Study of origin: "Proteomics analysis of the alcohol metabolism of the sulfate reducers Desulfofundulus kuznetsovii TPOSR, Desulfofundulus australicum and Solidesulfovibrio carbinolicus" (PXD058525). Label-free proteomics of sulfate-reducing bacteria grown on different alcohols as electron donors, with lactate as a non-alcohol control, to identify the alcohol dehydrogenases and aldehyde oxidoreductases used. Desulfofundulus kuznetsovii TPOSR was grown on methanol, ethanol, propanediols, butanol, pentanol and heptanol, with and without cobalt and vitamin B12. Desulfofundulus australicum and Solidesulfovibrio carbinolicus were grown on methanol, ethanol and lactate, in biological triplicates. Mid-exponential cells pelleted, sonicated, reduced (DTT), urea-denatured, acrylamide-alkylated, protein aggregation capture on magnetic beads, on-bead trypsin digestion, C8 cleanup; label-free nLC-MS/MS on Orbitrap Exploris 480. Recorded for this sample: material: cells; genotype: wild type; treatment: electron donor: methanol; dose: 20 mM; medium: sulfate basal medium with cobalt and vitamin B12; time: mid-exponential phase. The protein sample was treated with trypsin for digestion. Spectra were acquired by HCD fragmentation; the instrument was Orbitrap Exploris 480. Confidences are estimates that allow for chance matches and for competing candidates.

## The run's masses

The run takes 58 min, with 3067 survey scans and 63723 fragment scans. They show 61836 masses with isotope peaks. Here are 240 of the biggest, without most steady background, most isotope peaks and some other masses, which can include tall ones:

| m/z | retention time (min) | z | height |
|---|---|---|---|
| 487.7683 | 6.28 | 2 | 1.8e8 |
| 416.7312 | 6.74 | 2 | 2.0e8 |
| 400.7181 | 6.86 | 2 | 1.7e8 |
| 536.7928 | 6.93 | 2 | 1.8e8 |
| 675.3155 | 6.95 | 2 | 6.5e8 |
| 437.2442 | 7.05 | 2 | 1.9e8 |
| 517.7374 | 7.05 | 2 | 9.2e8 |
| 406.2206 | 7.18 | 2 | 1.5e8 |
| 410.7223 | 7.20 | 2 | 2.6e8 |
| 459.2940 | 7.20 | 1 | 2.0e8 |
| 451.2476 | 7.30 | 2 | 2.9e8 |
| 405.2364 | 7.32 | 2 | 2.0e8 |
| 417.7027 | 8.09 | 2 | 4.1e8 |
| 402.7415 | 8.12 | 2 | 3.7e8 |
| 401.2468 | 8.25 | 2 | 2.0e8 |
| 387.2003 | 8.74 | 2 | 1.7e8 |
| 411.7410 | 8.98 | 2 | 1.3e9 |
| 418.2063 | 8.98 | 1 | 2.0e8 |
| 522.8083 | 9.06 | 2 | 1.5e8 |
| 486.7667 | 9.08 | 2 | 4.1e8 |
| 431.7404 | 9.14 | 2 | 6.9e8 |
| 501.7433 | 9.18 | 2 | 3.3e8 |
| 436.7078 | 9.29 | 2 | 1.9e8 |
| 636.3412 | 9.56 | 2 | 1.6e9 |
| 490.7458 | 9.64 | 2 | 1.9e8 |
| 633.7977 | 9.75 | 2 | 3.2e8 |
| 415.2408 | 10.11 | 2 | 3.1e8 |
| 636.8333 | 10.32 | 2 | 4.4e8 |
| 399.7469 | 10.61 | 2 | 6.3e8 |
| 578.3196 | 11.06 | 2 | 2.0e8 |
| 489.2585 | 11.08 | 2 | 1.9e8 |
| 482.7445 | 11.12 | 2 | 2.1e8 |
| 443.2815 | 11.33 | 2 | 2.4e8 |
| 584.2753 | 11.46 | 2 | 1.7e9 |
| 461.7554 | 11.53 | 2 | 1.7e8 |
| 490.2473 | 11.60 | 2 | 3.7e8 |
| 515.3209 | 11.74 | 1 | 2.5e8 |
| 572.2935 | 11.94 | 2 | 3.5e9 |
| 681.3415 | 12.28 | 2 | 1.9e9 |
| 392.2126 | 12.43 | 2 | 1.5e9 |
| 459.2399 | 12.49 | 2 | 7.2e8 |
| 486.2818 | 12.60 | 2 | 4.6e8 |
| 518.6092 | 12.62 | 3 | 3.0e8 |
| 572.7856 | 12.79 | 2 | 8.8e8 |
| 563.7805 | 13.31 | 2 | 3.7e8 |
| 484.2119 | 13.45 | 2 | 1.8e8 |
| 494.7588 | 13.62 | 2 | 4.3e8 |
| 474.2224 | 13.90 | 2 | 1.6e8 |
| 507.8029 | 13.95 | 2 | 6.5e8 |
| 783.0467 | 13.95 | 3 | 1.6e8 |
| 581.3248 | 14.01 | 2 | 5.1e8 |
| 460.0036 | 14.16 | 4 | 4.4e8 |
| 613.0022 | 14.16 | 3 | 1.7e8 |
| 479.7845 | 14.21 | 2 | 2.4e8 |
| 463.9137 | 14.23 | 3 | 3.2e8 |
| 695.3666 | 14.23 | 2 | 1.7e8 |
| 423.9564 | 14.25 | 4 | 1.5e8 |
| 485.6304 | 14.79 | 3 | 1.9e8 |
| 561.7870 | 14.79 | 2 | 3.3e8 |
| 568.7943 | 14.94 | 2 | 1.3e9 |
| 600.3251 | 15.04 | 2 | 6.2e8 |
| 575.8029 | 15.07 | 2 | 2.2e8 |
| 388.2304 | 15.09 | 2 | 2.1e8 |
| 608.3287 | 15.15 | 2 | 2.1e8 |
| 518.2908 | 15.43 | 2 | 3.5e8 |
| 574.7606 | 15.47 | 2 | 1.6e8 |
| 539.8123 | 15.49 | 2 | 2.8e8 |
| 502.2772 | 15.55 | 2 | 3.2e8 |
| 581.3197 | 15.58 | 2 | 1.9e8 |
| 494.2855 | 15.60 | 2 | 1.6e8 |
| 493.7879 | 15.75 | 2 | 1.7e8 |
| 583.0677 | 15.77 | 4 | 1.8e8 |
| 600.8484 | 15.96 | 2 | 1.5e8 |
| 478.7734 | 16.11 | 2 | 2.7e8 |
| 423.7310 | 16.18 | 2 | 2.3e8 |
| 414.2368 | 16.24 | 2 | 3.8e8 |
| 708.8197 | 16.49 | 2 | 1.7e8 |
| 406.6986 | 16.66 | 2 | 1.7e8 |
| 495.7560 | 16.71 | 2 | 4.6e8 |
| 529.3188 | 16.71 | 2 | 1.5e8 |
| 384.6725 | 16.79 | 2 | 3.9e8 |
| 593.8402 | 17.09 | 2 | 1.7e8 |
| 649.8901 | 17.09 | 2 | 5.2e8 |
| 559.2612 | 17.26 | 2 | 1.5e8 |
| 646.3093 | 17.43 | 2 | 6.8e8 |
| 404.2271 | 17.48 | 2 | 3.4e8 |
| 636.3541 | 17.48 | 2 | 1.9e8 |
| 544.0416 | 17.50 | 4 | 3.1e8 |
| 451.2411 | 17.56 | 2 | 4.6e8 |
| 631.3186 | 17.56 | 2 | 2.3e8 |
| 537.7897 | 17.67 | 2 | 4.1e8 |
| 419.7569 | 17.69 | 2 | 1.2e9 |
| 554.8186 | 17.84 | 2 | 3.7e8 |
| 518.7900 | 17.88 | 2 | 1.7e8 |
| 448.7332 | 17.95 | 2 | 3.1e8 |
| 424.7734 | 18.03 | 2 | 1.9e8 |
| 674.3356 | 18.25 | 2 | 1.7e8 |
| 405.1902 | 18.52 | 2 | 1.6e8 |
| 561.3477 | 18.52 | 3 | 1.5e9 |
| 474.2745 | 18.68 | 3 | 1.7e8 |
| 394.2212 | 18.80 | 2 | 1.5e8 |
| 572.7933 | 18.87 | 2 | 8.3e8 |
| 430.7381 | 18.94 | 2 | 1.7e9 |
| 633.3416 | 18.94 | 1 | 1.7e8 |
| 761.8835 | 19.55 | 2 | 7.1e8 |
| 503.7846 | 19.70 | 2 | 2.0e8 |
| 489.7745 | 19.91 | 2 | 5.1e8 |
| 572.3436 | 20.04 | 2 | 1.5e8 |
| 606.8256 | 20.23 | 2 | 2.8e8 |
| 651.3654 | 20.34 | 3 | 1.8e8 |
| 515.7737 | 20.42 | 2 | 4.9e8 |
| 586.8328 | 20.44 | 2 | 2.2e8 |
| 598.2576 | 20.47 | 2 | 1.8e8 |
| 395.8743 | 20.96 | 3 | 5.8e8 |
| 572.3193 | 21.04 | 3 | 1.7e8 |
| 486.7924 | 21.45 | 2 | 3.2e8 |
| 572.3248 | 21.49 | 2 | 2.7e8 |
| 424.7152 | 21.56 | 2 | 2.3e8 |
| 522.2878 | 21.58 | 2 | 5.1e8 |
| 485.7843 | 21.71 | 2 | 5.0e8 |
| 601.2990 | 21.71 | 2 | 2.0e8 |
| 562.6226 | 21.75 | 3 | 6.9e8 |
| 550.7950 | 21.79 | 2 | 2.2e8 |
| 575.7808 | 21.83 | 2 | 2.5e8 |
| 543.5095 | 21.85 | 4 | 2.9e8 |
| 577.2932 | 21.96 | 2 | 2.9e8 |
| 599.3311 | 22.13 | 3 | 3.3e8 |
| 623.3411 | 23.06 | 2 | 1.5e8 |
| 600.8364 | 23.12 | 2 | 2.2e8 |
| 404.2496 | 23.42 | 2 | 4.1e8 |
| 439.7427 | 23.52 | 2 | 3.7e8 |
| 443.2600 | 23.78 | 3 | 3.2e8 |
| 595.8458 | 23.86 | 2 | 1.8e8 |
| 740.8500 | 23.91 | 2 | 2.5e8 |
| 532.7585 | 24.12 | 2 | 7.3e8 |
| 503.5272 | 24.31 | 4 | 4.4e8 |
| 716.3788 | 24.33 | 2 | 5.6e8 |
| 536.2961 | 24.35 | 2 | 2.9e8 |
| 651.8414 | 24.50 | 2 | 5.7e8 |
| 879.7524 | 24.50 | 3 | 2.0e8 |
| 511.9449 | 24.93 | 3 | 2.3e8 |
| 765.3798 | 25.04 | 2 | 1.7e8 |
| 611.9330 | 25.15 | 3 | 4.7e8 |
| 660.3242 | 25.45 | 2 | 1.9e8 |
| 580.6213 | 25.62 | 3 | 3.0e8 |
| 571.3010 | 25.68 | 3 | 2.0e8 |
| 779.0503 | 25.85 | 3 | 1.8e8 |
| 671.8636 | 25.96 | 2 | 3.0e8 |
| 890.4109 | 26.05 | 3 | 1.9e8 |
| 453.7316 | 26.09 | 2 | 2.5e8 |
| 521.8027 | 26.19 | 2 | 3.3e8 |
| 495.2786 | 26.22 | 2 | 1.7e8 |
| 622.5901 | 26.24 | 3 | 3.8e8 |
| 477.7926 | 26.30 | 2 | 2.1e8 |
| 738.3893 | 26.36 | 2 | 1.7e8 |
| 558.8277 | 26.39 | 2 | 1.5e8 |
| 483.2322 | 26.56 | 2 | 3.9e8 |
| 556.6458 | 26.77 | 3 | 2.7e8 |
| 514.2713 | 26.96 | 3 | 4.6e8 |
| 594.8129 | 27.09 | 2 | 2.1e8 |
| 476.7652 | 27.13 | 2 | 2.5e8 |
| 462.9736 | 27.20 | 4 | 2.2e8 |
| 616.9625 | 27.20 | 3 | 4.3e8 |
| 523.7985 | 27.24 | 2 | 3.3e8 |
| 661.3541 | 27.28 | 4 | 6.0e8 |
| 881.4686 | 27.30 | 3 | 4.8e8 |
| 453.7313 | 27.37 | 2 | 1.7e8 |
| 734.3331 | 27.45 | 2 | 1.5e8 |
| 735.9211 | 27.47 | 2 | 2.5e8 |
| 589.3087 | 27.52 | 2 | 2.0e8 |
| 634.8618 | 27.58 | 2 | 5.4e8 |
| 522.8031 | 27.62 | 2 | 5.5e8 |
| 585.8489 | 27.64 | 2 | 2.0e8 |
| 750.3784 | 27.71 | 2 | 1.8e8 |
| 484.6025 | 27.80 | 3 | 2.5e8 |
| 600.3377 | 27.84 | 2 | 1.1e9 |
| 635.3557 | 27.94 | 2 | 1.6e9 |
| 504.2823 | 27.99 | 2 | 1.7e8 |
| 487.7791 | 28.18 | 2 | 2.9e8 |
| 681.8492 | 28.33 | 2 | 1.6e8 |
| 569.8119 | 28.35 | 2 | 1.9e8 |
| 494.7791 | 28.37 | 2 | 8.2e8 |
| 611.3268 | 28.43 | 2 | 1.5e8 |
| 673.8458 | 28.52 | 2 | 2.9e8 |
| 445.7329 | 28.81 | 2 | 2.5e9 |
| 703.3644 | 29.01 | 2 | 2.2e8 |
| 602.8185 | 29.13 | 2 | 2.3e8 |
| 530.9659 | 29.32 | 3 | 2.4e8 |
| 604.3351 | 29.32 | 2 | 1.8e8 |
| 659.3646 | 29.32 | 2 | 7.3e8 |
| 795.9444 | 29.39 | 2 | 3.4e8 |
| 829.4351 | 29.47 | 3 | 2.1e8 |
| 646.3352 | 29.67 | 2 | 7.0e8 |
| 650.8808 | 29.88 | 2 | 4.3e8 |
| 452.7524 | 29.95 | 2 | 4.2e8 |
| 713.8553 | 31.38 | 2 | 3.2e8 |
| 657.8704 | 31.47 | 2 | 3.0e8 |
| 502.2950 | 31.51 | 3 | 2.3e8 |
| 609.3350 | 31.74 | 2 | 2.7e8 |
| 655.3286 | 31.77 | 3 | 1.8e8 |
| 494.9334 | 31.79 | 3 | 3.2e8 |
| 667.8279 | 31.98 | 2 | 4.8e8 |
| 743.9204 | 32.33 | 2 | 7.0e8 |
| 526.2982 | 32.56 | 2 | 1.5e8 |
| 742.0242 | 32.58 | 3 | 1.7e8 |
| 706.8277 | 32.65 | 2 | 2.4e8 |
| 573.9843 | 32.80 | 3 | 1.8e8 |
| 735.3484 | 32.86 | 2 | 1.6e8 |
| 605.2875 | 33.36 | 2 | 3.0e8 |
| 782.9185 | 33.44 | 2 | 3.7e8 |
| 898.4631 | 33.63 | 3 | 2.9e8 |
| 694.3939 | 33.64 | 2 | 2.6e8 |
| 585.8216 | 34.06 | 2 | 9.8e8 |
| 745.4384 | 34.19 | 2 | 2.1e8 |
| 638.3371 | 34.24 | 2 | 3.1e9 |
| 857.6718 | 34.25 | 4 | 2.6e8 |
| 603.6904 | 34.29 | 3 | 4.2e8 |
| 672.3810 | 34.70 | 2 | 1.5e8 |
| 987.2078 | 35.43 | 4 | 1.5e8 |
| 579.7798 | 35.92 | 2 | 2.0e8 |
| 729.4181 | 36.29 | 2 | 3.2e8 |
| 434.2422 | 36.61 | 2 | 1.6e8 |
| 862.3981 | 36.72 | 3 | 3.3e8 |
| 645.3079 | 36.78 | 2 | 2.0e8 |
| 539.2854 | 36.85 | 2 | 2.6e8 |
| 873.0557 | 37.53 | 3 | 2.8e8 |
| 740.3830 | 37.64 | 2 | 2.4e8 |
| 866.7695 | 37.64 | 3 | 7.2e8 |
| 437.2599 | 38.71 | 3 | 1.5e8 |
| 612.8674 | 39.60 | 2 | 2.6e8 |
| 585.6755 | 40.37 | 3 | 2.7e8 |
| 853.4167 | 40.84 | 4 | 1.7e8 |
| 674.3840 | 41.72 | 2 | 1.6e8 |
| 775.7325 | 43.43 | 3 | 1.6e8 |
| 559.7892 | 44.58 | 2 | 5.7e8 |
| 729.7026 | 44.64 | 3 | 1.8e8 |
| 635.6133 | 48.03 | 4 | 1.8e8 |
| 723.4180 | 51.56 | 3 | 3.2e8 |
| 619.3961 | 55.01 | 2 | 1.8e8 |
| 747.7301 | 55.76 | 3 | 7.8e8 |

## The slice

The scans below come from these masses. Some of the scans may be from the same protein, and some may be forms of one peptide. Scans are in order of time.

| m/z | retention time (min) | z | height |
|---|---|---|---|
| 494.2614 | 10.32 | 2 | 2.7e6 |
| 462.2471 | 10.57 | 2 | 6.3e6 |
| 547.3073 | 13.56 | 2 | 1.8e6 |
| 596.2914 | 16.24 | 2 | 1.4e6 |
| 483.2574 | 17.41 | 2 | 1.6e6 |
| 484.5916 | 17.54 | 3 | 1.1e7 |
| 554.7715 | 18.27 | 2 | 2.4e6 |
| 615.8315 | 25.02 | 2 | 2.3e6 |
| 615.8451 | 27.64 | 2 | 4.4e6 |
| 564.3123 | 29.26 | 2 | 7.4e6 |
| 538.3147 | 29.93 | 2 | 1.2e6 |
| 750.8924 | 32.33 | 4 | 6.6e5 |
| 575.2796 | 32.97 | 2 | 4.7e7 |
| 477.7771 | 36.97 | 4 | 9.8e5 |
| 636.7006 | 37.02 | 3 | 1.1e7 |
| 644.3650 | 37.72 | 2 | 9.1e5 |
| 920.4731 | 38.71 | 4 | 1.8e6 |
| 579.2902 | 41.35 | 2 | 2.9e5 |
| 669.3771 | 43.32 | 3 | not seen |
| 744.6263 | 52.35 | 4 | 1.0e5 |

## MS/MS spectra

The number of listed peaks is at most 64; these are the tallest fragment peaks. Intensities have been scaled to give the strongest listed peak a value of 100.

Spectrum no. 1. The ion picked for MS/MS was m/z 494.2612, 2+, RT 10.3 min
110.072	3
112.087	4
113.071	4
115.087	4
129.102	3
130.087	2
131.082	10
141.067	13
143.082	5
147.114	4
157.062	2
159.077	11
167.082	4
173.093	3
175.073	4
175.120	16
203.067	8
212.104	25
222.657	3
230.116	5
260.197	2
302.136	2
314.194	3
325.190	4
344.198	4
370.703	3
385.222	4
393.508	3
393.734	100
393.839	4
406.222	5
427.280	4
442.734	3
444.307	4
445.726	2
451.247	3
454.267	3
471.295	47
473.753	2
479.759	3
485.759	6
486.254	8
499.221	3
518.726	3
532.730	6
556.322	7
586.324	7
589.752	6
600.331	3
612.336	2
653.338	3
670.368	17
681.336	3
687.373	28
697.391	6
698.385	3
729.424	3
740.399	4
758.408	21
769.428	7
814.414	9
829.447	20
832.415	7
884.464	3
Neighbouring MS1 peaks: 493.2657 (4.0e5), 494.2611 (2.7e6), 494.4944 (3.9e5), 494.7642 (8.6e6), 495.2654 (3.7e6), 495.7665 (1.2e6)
Call: GTAATDPNLK [near certain]
From: Citramalate synthase (C3Y92_08155, A0A4P6HJ41, Solidesulfovibrio carbinolicus)
Annotated peaks:
y1 +K 147.114
y2 +L 260.197
y4 +PN 471.295
y5 +D 586.324
y6 +T 687.373
y7 +A 758.408
y8 +A 829.447
b2 +GT 159.077
b3 +A 230.116
y1-H2O 129.102
y1-NH3 130.087
y4-NH3 454.267
y7-H2O 740.399
y7-H2O++ 370.703
y8-H2O++ 406.222
b2-H2O 141.067
b3-H2O 212.104
b6-H2O 499.221
a2 131.082
int AA-CO 115.087
int AA 143.082
int TA 173.093
int PNL 325.190

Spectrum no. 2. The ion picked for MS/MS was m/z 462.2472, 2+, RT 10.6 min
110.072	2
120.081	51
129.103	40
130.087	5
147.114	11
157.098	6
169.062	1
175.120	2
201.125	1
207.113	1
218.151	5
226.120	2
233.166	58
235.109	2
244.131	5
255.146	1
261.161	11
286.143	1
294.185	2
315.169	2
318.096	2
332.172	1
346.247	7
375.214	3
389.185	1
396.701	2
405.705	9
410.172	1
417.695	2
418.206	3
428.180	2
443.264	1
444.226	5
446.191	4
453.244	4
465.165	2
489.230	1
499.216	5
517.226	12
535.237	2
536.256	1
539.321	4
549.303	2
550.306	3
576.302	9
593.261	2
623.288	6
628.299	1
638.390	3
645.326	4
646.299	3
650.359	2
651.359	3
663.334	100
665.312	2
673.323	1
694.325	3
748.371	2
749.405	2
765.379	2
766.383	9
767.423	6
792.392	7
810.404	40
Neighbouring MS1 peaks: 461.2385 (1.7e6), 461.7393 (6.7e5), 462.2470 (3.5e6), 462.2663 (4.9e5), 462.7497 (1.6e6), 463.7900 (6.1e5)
Call: LFSDDKAK [very likely]
From: Citramalate synthase (C3Y92_08155, A0A4P6HJ41, Solidesulfovibrio carbinolicus)
Annotated peaks:
y1 +K 147.114
y2 +A 218.151
y3 +K 346.247
y5 +DD 576.302
y6 +S 663.334
y6++ 332.172
y7 +F 810.404
y7++ 405.705
b2 +LF 261.161
y1-H2O 129.103
y1-NH3 130.087
y2-NH3 201.125
y4-H2O 443.264
y6-H2O 645.326
y7-H2O 792.392
y7-H2O++ 396.701
a2 233.166
p-H2O++ 453.244
int FS-CO 207.113
int FS 235.109
int DK 244.131
int DKA 315.169
int SDD 318.096
int SDDK 446.191
int FSDD 465.165
F immonium 120.081

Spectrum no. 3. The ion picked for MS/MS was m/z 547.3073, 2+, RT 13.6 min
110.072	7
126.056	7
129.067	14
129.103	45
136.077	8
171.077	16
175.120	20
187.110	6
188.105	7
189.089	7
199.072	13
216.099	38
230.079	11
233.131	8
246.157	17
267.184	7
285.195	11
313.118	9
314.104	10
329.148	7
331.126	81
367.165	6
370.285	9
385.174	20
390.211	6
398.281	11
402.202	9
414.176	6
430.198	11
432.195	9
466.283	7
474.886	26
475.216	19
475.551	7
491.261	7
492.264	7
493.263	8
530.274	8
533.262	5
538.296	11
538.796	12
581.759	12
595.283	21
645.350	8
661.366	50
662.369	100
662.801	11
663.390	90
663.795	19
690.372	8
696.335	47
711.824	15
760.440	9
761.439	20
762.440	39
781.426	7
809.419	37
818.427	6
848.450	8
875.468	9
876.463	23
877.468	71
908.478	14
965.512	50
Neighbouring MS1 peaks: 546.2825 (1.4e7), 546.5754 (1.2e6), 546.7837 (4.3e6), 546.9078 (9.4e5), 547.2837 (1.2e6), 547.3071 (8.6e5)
Call: KGVITGYEAR [near certain]
From: Lrp/AsnC family transcriptional regulator (C3Y92_01285, A0A4P6HFW2, Solidesulfovibrio carbinolicus)
Annotated peaks:
y1 +R 175.120
y2 +A 246.157
y5 +GYE 595.283
y6 +T 696.335
y7 +I 809.419
y8 +V 908.478
y9 +G 965.512
b3 +KGV 285.195
b4 +I 398.281
b8 848.450
b3-H2O 267.184
a4 370.285
p-H2O++ 538.296
p-NH3++ 538.796
Y immonium 136.077
Probable second peptide in the scan: TNDVLGTTNR/2 at m/z 545.78, with b2 216.099, b3 331.126, y3 390.211, b4 430.198, y4 491.261, y6 661.366, y7 760.440, y8 875.468

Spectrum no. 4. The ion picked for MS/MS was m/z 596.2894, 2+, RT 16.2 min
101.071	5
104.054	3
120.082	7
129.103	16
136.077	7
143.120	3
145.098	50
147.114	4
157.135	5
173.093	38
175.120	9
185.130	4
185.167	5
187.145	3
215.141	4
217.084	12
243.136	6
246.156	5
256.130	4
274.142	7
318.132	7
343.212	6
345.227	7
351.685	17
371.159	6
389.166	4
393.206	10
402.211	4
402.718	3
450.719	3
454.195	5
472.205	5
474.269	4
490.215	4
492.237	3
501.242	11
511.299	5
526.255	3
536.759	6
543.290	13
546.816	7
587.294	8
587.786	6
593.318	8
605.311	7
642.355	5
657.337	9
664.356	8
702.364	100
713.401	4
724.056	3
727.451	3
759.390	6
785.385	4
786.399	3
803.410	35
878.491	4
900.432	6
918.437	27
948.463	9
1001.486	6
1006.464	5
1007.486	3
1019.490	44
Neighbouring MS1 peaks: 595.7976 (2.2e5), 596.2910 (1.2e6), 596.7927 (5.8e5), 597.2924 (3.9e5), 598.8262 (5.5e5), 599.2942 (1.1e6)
Call: TATDTPMEVAR [near certain]
From: Formiminotetrahydrofolate cyclodeaminase (SAMN02745219_02209, A0A1M6I5P9, Desulfofundulus thermosubterraneus)
Annotated peaks:
y1 +R 175.120
y2 +A 246.156
y3 +V 345.227
y4 +E 474.269
y5 +M 605.311
y6 +P 702.364
y6++ 351.685
y7 +T 803.410
y7++ 402.211
y8 +D 918.437
y9 +T 1019.490
b2 +TA 173.093
b3 +T 274.142
b4 +D 389.166
b5 +T 490.215
y5-H2O 587.294
y7-H2O++ 393.206
y8-H2O 900.432
y8-H2O++ 450.719
y9-H2O 1001.486
y9-H2O++ 501.242
y10-H2O++ 536.759
b3-H2O 256.130
b4-H2O 371.159
b5-H2O 472.205
a2 145.098
int TD 217.084
int TDT 318.132
M immonium 104.054

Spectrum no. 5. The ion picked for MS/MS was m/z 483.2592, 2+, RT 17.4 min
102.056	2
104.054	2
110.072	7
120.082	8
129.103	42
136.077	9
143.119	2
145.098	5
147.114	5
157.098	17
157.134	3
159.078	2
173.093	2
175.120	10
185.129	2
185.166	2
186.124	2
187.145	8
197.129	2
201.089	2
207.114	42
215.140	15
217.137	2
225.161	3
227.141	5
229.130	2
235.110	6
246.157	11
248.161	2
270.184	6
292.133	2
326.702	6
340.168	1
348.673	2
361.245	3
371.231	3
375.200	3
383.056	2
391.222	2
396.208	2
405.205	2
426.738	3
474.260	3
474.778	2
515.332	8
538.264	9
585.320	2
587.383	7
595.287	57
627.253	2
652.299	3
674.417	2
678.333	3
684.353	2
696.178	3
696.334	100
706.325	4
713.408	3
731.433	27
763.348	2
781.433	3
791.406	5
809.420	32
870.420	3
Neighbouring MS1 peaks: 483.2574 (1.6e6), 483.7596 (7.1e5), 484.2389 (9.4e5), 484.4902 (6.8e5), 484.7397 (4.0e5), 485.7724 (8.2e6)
Compared with scan 3, the neutral mass is about 128.10 Da lighter. Shared peaks include scan 3's y1, y2, y5, y6 and y7. Moved by the same mass: scan 3's b3 to 157.098 (b2 here), b4 to 270.184 (b3 here).
Call: GVITGYEAR [near certain]
From: Lrp/AsnC family transcriptional regulator (C3Y92_01285, A0A4P6HFW2, Solidesulfovibrio carbinolicus)
Annotated peaks:
y1 +R 175.120
y2 +A 246.157
y3 +E 375.200
y4 +Y 538.264
y5 +G 595.287
y6 +T 696.334
y6++ 348.673
y7 +I 809.420
b2 +GV 157.098
b3 +I 270.184
b4 +T 371.231
y2-NH3 229.130
y7-H2O++ 396.208
a2 129.103
int TG 159.078
int EA-CO 173.093
int IT-CO 187.145
int IT-H2O 197.129
int EA 201.089
int IT 215.140
E immonium 102.056
Y immonium 136.077

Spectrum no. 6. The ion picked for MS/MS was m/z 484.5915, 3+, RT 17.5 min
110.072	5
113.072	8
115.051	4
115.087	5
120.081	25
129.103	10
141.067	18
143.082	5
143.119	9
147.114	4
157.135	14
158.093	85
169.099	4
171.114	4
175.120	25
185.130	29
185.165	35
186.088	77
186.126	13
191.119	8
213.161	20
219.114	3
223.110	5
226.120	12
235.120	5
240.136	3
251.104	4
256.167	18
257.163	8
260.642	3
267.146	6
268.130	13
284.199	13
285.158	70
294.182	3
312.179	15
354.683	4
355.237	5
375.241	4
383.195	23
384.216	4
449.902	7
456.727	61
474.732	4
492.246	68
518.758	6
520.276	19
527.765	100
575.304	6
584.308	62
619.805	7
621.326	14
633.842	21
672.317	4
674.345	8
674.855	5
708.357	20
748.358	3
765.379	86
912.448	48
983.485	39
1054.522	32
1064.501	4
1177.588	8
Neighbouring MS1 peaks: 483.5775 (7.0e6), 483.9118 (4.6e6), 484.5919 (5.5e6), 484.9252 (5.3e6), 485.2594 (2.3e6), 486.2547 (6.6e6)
Call: NAVIAAFGSTHAHR [near certain]
From: Citramalate synthase (C3Y92_08155, A0A4P6HJ41, Solidesulfovibrio carbinolicus)
Annotated peaks:
y1 +R 175.120
y2 +H 312.179
y4 +HA 520.276
y4++ 260.642
y5 +T 621.326
y6 +S 708.357
y6++ 354.683
y7 +G 765.379
y7++ 383.195
y8 +F 912.448
y8++ 456.727
y9 +A 983.485
y9++ 492.246
y10 +A 1054.522
y10++ 527.765
y11++ +I 584.308
y12++ +V 633.842
b2 +NA 186.088
b3 +V 285.158
y7-NH3 748.358
y10-H2O++ 518.758
y11-H2O++ 575.304
b3-H2O 267.146
b3-NH3 268.130
a2 158.093
a3 257.163
int AA-CO 115.087
int AA 143.082
int AV-CO 143.119
int IA-CO 157.135
int AV 171.114
int IA 185.130
int VI-CO 185.165
int AF-CO 191.119
int VI 213.161
int AF 219.114
int IAA 256.167
int AVI 284.199
int AVIA 355.237
H immonium 110.072
F immonium 120.081

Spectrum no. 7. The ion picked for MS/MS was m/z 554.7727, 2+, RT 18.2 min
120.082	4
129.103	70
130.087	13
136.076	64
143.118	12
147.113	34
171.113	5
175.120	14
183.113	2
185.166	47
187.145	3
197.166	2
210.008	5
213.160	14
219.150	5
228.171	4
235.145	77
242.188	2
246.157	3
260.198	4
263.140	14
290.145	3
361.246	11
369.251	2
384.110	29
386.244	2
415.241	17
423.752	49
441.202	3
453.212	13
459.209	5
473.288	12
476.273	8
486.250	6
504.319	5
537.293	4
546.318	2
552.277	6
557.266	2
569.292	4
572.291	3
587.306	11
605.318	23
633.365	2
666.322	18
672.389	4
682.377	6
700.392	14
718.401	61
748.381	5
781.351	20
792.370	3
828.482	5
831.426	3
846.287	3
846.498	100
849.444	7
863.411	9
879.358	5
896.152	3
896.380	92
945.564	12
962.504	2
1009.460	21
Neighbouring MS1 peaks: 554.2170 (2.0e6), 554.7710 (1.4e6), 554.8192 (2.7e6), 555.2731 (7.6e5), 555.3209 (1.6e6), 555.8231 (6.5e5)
Call: VLDDNVYDR [near certain]
From: Citramalate synthase (C3Y92_08155, A0A4P6HJ41, Solidesulfovibrio carbinolicus)
Annotated peaks:
y1 +R 175.120
y2 +D 290.145
y3 +Y 453.212
y4 +V 552.277
y5 +N 666.322
y6 +D 781.351
y7 +D 896.380
y8 +L 1009.460
b2 +VL 213.160
b5 +DDN 557.266
y7-NH3 879.358
a2 185.166
Y immonium 136.076
Probable second peptide in the scan: YVKLEDTIK/2 at m/z 554.82, with y1 147.113, y2 260.198, b2 263.140, y3 361.246, y4 476.273, b4 504.319, y5 605.318, b5 633.365, y6 718.401, y7 846.498, b7 849.444, y8 945.564

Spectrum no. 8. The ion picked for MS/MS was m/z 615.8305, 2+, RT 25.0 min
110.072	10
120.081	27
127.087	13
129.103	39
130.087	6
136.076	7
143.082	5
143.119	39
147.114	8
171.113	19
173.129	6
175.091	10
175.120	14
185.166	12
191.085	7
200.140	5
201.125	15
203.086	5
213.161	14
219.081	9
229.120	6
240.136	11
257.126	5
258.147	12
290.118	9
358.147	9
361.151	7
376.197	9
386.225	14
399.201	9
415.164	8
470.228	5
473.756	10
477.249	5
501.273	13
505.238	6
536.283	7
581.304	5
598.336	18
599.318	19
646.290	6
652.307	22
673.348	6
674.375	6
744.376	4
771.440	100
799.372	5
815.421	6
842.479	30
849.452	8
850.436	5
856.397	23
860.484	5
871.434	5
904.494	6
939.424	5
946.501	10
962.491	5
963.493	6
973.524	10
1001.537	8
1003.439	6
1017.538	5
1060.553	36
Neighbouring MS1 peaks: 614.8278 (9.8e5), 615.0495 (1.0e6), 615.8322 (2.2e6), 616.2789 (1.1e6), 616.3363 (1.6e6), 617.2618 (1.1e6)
Call: AVSMAPSAVLER [near certain]
From: Lrp/AsnC family transcriptional regulator (C3Y92_01285, A0A4P6HFW2, Solidesulfovibrio carbinolicus)
Annotated peaks:
y1 +R 175.120
y7 771.440
y7++ 386.225
y8 +A 842.479
y9 +M 973.524
y10 +S 1060.553
b2 +AV 171.113
b3 +S 258.147
b3-H2O 240.136
a2 143.119
int SMA 290.118
Probable second peptide in the scan: AMAKEDPEKYNAFFAAHGQGFK/4 at m/z 615.05, with y1 147.114, b2 203.086, y5 536.283, b6 646.290, y6 673.348, y8 815.421, y9 962.491

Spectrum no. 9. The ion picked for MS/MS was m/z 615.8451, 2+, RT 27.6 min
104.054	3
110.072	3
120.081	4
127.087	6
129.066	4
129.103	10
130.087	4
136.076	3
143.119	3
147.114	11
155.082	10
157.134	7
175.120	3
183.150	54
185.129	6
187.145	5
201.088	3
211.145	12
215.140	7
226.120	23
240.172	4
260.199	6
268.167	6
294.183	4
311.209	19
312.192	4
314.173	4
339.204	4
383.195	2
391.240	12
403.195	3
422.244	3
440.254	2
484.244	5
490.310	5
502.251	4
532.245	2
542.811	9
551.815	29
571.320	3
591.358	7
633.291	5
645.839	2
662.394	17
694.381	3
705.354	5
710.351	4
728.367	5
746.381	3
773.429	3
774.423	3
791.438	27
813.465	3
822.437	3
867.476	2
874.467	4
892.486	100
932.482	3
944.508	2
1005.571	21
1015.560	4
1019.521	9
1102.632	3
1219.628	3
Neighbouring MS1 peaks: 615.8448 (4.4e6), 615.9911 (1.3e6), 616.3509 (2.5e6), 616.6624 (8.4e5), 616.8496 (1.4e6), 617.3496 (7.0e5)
Call: AGPITEATVMIK [near certain]
From: Citramalate synthase (C3Y92_08155, A0A4P6HJ41, Solidesulfovibrio carbinolicus)
Annotated peaks:
y1 +K 147.114
y2 +I 260.199
y3 +M 391.240
y4 +V 490.310
y5 +T 591.358
y6 +A 662.394
y7 +E 791.438
y8 +T 892.486
y9 +I 1005.571
y10 +P 1102.632
y10++ 551.815
b2 +AG 129.066
b3 +P 226.120
b4 +I 339.204
b5 +T 440.254
y1-H2O 129.103
y1-NH3 130.087
y7-H2O 773.429
y8-H2O 874.467
y10-H2O++ 542.811
y11-H2O++ 571.320
b5-H2O 422.244
b9-H2O 822.437
a4 311.209
int GP-CO 127.087
int GP 155.082
int PI-CO 183.150
int IT-CO 187.145
int EA 201.088
int PI 211.145
int IT 215.140
int GPI 268.167
int PIT-H2O 294.183
int PIT 312.192
M immonium 104.054
Probable second peptide in the scan: LAEIEASISNLSDEKAR/3 at m/z 615.99, with y1 175.120, b2 185.129, b3 314.173, y6 705.354, y8 932.482, y9 1019.521, y11 1219.628

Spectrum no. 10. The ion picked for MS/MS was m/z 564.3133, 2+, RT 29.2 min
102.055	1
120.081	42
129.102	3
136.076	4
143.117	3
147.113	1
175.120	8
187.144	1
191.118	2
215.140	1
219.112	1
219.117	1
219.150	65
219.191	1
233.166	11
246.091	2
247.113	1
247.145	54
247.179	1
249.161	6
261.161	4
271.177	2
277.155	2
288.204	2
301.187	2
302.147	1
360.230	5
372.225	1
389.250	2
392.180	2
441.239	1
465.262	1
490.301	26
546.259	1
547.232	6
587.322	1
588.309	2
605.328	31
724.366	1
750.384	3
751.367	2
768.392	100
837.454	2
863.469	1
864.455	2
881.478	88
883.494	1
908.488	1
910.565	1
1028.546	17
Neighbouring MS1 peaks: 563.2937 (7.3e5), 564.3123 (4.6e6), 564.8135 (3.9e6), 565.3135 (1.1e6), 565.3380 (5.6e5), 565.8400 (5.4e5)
Call: VFIYDTTLR [near certain]
From: Citramalate synthase (C3Y92_08155, A0A4P6HJ41, Solidesulfovibrio carbinolicus)
Annotated peaks:
y1 +R 175.120
y2 +L 288.204
y3 +T 389.250
y4 +T 490.301
y5 +D 605.328
y6 +Y 768.392
y7 +I 881.478
y7++ 441.239
y8 +F 1028.546
b2 +VF 247.145
b3 +I 360.230
y2-NH3 271.177
y3-NH3 372.225
y5-H2O 587.322
y6-H2O 750.384
y6-NH3 751.367
y7-H2O 863.469
y7-NH3 864.455
a2 219.150
int TL-CO 187.144
int TL 215.140
int FI-CO 233.166
int IY-CO 249.161
int FI 261.161
int IY 277.155
int IYD 392.180
F immonium 120.081
Y immonium 136.076

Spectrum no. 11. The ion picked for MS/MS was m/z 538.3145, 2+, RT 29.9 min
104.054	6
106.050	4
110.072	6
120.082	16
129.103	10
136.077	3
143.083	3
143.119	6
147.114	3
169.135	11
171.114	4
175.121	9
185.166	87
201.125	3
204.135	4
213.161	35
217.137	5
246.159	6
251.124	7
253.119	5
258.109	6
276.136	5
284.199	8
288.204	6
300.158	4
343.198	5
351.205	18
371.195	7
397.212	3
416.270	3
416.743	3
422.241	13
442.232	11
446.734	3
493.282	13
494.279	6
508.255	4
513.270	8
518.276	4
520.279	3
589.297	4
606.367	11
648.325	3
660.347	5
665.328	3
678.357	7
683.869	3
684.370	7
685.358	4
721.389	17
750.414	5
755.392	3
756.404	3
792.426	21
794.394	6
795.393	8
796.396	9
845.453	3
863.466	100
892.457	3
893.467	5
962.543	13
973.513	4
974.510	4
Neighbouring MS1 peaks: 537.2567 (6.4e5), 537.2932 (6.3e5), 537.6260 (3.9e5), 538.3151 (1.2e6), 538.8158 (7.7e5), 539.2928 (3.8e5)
Call: LVAADIAAFGK [near certain]
From: Formiminotetrahydrofolate cyclodeaminase (SAMN02745219_02209, A0A1M6I5P9, Desulfofundulus thermosubterraneus)
Annotated peaks:
y1 +K 147.114
y2 +G 204.135
y3 +F 351.205
y4 +A 422.241
y5 +A 493.282
y6 +I 606.367
y7 +D 721.389
y8 +A 792.426
y9 +A 863.466
y10 +V 962.543
b2 +LV 213.161
b3 +A 284.199
y1-H2O 129.103
y9-H2O 845.453
a2 185.166
int AA 143.083
int VA-CO 143.119
int VA 171.114
int AAD 258.109
int AFG 276.136
int ADI 300.158
int AADI 371.195
F immonium 120.082

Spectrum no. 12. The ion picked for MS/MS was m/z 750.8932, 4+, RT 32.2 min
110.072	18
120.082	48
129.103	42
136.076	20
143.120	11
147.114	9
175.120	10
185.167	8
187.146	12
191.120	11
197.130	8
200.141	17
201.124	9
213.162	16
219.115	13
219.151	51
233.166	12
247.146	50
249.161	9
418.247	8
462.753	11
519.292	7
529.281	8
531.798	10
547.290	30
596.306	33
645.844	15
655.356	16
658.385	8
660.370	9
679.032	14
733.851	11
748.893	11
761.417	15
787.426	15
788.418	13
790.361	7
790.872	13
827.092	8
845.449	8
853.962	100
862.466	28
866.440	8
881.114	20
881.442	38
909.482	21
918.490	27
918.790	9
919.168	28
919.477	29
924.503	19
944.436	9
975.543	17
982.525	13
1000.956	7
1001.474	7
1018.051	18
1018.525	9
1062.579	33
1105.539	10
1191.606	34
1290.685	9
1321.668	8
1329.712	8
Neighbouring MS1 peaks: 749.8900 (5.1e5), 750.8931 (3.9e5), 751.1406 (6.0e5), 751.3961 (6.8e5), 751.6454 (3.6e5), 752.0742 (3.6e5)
Call: VFIYDTTLRDGTQAEDISLTTEDKLR [very likely]
From: Citramalate synthase (C3Y92_08155, A0A4P6HJ41, Solidesulfovibrio carbinolicus)
Annotated peaks:
y1 +R 175.120
y5 660.370
y6 +T 761.417
y7 +T 862.466
y8 +L 975.543
y9 +S 1062.579
y9++ 531.798
y11 +DI 1290.685
y11++ 645.844
y21+++ 788.418
y23+++ +YD 881.114
y24+++ +I 918.790
b2 +VF 247.146
y3-NH3++ 200.141
y7-NH3 845.449
a2 219.151
F immonium 120.082
Y immonium 136.076
y23+++ M+1 881.442

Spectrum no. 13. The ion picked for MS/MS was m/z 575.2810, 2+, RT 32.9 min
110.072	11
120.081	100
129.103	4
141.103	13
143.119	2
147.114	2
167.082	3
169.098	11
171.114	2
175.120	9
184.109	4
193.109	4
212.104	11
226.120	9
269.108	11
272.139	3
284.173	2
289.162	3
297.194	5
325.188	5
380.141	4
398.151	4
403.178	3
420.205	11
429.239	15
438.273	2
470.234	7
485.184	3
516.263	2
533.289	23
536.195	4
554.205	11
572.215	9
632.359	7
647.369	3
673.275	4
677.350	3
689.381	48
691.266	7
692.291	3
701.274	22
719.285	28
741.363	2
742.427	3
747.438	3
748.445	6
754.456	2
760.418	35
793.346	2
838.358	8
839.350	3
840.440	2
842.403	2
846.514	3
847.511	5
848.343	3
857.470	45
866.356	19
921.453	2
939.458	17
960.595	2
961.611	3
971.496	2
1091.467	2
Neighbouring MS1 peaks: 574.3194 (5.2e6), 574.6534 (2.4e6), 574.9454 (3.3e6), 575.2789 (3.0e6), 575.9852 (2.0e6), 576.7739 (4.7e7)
Call: unassigned
Part of the spectrum fits: HMESSFFPAGVIMNR/3 at m/z 574.94, with y1 175.120, b2 269.108, y2 289.162, b3 398.151, y3 420.205, b4 485.184, y4 533.289, b5 572.215, y5 632.359, y6 689.381, b6 719.285, y7 760.418, y8 857.470, b7 866.356, b10 1091.467

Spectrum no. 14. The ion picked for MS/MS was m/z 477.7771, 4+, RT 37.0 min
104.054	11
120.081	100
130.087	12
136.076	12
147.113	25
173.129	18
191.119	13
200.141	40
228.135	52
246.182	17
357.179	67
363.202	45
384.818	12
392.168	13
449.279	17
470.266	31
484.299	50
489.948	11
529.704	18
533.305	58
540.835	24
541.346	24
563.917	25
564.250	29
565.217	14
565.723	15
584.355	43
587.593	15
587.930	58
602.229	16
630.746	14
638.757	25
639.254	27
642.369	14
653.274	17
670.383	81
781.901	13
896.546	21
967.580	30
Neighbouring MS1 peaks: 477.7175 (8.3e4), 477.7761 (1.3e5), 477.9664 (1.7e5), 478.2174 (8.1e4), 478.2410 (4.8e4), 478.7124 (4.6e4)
Call: NLELVGDSLAFLRPHVK [near certain]
From: Citramalate synthase (C3Y92_08155, A0A4P6HJ41, Solidesulfovibrio carbinolicus)
Annotated peaks:
y1 +K 147.113
y2 +V 246.182
y7 896.546
y8 +A 967.580
y8++ 484.299
y9++ +L 540.835
y10++ +S 584.355
y12++ +GD 670.383
b2 +NL 228.135
b3 +E 357.179
b4 +L 470.266
y1-NH3 130.087
a2 200.141
F immonium 120.081

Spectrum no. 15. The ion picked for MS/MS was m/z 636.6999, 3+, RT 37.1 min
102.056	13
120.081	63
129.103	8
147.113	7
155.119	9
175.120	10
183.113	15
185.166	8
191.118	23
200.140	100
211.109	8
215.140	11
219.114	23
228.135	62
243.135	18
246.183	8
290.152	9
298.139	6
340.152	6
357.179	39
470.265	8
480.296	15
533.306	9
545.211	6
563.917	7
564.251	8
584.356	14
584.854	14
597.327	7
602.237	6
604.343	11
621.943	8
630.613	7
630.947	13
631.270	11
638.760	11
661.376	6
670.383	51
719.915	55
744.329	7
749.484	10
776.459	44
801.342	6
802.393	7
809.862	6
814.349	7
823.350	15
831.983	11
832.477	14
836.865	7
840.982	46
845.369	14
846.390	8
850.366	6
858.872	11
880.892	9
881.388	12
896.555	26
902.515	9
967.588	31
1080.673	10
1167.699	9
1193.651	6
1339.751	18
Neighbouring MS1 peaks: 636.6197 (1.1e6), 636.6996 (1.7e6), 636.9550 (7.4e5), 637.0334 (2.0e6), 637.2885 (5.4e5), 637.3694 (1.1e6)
Same neutral mass as scan 14, in a different charge state and at about the same time. Shared peaks include that scan's b3, b4, y1, y2, y7, y8, y10++ and y12++.
Call: NLELVGDSLAFLRPHVK [near certain]
From: Citramalate synthase (C3Y92_08155, A0A4P6HJ41, Solidesulfovibrio carbinolicus)
Annotated peaks:
y1 +K 147.113
y2 +V 246.183
y4 +PH 480.296
y6 +LR 749.484
y7 +F 896.555
y8 +A 967.588
y9 +L 1080.673
y10 +S 1167.699
y10++ 584.356
y12 +GD 1339.751
y12++ 670.383
y13++ +V 719.915
y14++ +L 776.459
y15++ +E 840.982
b2 +NL 228.135
b3 +E 357.179
b4 +L 470.265
y1-H2O 129.103
y12-H2O++ 661.376
y15-H2O++ 831.983
b2-NH3 211.109
b3-NH3 340.152
a2 200.140
int AF-CO 191.118
int LE-CO 215.140
int AF 219.114
int LE 243.135
E immonium 102.056
F immonium 120.081
y10++ M+1 584.854

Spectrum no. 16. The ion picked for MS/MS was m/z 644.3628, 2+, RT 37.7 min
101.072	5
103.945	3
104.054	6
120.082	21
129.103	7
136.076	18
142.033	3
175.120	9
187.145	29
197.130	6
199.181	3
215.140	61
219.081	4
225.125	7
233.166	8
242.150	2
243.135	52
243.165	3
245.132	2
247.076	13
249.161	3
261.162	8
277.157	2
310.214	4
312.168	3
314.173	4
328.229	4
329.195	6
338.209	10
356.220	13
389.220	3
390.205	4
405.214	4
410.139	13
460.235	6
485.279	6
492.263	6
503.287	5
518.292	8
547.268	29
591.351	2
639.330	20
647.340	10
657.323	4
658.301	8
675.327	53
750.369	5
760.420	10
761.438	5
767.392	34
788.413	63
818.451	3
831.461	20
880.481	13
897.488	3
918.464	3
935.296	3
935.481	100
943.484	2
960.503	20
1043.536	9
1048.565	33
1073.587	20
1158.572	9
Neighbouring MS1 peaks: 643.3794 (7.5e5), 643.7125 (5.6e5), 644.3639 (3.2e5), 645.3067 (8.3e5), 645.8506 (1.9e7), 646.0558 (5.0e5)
Call: TLLEALEITER [near certain]
From: Formiminotetrahydrofolate cyclodeaminase (SAMN02745219_02209, A0A1M6I5P9, Desulfofundulus thermosubterraneus)
Annotated peaks:
y1 +R 175.120
y3 +TE 405.214
y4 +I 518.292
y5 +E 647.340
y6 +L 760.420
y7 +A 831.461
y8 +E 960.503
y9 +L 1073.587
b2 +TL 215.140
b3 +L 328.229
y8-NH3 943.484
b2-H2O 197.130
b3-H2O 310.214
a2 187.145
int LEA 314.173
int LLE-H2O 338.209
int LLE 356.220
Probable second peptide in the scan: MDYLQFSVMR/2 at m/z 645.31, with b2 247.076, b3 410.139, y4 492.263, y5 639.330, y6 767.392, y7 880.481, y8 1043.536, y9 1158.572

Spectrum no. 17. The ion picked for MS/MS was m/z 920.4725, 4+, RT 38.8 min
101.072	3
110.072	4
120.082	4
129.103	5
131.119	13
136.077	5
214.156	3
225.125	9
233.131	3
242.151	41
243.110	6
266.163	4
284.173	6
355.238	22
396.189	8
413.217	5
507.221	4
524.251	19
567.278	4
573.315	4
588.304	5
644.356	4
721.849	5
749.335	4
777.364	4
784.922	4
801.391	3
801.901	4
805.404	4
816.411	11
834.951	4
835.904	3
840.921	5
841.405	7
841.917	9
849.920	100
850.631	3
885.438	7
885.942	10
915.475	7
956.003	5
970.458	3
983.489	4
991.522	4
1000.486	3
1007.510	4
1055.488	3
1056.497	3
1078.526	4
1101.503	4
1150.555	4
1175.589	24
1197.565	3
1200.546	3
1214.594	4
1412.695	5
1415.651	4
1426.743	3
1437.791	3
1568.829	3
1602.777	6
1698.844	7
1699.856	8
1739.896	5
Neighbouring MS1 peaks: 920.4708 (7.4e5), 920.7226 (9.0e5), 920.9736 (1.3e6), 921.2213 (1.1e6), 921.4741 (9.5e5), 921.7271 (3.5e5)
Call: LQLITPTAHFVSEMVNQAPPSNQPYVGDAAFAHK [very likely]
From: Citramalate synthase (C3Y92_08155, A0A4P6HJ41, Solidesulfovibrio carbinolicus)
Annotated peaks:
y2 +HK 284.173
y5 +AFA 573.315
y6 +A 644.356
y8 +GD 816.411
y9 +V 915.475
y10 +Y 1078.526
y11 +P 1175.589
y11++ 588.304
y15++ 801.391
y16 +P 1698.844
y16++ 849.920
y17++ +A 885.438
b2 +LQ 242.151
b3 +L 355.238
b13 1437.791
b14 +M 1568.829
b14++ 784.922
y1-H2O 129.103
y2-H2O 266.163
y16-H2O++ 840.921
y16-NH3++ 841.405
y26-NH3++ 1412.695
b2-NH3 225.125
a2 214.156
int NQ 243.110
int PPSN 396.189
int VNQA 413.217
int PPSNQ 524.251
Q immonium 101.072
H immonium 110.072
F immonium 120.082
Y immonium 136.077
y17++ M+1 885.942
y16 M+1 1699.856

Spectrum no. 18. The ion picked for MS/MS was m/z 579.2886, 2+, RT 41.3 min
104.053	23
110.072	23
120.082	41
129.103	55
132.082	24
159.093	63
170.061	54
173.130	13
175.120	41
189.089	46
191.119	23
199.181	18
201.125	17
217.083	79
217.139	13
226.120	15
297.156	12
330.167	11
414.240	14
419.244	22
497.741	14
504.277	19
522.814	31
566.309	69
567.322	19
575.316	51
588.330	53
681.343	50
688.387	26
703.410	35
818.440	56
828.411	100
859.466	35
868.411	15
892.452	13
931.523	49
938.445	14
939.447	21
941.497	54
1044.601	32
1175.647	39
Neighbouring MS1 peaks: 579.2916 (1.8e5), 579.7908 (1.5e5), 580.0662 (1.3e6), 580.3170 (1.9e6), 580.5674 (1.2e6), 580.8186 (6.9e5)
Call: SEIFDFPFR [near certain]
From: Formiminotetrahydrofolate cyclodeaminase (SAMN02745219_02209, A0A1M6I5P9, Desulfofundulus thermosubterraneus)
Annotated peaks:
y1 +R 175.120
y3 +PF 419.244
y4 +F 566.309
y5 +D 681.343
y6 +F 828.411
y7 +I 941.497
b2 +SE 217.083
b3 +I 330.167
a2 189.089
F immonium 120.082
Probable second peptide in the scan: WADKVGGDISIMLLDKASLER/4 at m/z 580.07, with y5 575.316, y7 818.440, y8 931.523, y10 1175.647

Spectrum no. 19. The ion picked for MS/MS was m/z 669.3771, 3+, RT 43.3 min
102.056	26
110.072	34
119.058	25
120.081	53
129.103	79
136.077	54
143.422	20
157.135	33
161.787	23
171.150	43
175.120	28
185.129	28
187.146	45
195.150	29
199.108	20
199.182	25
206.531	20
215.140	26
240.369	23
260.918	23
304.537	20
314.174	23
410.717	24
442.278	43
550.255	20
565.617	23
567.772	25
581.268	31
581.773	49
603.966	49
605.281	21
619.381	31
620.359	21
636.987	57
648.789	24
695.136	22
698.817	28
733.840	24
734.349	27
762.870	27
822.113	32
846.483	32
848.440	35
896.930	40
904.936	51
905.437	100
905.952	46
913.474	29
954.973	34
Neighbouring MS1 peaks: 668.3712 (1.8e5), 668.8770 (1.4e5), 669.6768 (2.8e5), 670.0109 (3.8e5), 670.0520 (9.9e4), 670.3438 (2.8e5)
Call: no peptide assigned

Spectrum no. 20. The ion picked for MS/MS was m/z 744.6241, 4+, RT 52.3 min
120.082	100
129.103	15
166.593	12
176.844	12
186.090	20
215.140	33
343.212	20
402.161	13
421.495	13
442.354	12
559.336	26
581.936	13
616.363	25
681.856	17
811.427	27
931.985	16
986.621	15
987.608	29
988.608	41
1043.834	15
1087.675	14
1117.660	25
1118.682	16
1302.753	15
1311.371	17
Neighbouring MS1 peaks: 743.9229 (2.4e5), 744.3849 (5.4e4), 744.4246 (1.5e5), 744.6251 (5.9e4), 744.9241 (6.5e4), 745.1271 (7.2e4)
Call: ELFFDAEHFFDGFAANPDYALAVLKK [toss-up]
From: Citramalate synthase (C3Y92_08155, A0A4P6HJ41, Solidesulfovibrio carbinolicus), if the peptide is right
Annotated peaks:
y10 1117.660
y10++ 559.336
y11++ +N 616.363
y12 +A 1302.753
y1-H2O 129.103
a2 215.140
F immonium 120.082

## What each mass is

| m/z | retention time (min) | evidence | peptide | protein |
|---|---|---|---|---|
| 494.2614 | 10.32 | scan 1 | GTAATDPNLK | Citramalate synthase (A0A4P6HJ41) |
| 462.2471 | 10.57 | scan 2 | LFSDDKAK | Citramalate synthase (A0A4P6HJ41) |
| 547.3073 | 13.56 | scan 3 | KGVITGYEAR | Lrp/AsnC family transcriptional regulator (A0A4P6HFW2) |
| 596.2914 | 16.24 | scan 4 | TATDTPMEVAR | Formiminotetrahydrofolate cyclodeaminase (A0A1M6I5P9) |
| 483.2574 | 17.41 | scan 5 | GVITGYEAR | Lrp/AsnC family transcriptional regulator (A0A4P6HFW2) |
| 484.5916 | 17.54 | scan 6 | NAVIAAFGSTHAHR | Citramalate synthase (A0A4P6HJ41) |
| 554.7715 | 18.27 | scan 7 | VLDDNVYDR | Citramalate synthase (A0A4P6HJ41) |
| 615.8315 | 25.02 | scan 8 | AVSMAPSAVLER | Lrp/AsnC family transcriptional regulator (A0A4P6HFW2) |
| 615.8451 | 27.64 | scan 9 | AGPITEATVMIK | Citramalate synthase (A0A4P6HJ41) |
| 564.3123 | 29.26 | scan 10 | VFIYDTTLR | Citramalate synthase (A0A4P6HJ41) |
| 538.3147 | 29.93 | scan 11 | LVAADIAAFGK | Formiminotetrahydrofolate cyclodeaminase (A0A1M6I5P9) |
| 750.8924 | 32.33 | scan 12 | VFIYDTTLRDGTQAEDISLTTEDKLR | Citramalate synthase (A0A4P6HJ41) |
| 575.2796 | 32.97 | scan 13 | unknown | - |
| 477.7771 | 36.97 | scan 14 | NLELVGDSLAFLRPHVK | Citramalate synthase (A0A4P6HJ41) |
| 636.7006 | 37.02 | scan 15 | NLELVGDSLAFLRPHVK | Citramalate synthase (A0A4P6HJ41) |
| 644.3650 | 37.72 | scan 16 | TLLEALEITER | Formiminotetrahydrofolate cyclodeaminase (A0A1M6I5P9) |
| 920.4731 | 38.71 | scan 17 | LQLITPTAHFVSEMVNQAPPSNQPYVGDAAFAHK | Citramalate synthase (A0A4P6HJ41) |
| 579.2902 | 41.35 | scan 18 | SEIFDFPFR | Formiminotetrahydrofolate cyclodeaminase (A0A1M6I5P9) |
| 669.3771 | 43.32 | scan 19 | unknown | - |
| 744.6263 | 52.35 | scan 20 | ELFFDAEHFFDGFAANPDYALAVLKK (uncertain) | Citramalate synthase (A0A4P6HJ41), if the peptide is right |

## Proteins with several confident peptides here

- Scans 1, 2, 6, 7, 9, 10, 12, 14, 15 and 17: 9 peptides of Citramalate synthase (C3Y92_08155, A0A4P6HJ41, Solidesulfovibrio carbinolicus). These scans cover residues 4-29, 67-90, 122-138, 266-299, 403-423 and 527-534 of its 541 residues. Scan 20 may belong here too.
- Scans 3, 5 and 8: 3 peptides of Lrp/AsnC family transcriptional regulator (C3Y92_01285, A0A4P6HFW2, Solidesulfovibrio carbinolicus). These scans cover residues 27-38 and 45-54 of its 157 residues.
- Scans 4, 11, 16 and 18: 4 peptides of Formiminotetrahydrofolate cyclodeaminase (SAMN02745219_02209, A0A1M6I5P9, Desulfofundulus thermosubterraneus). These scans cover residues 2-10, 77-87 and 115-136 of its 210 residues.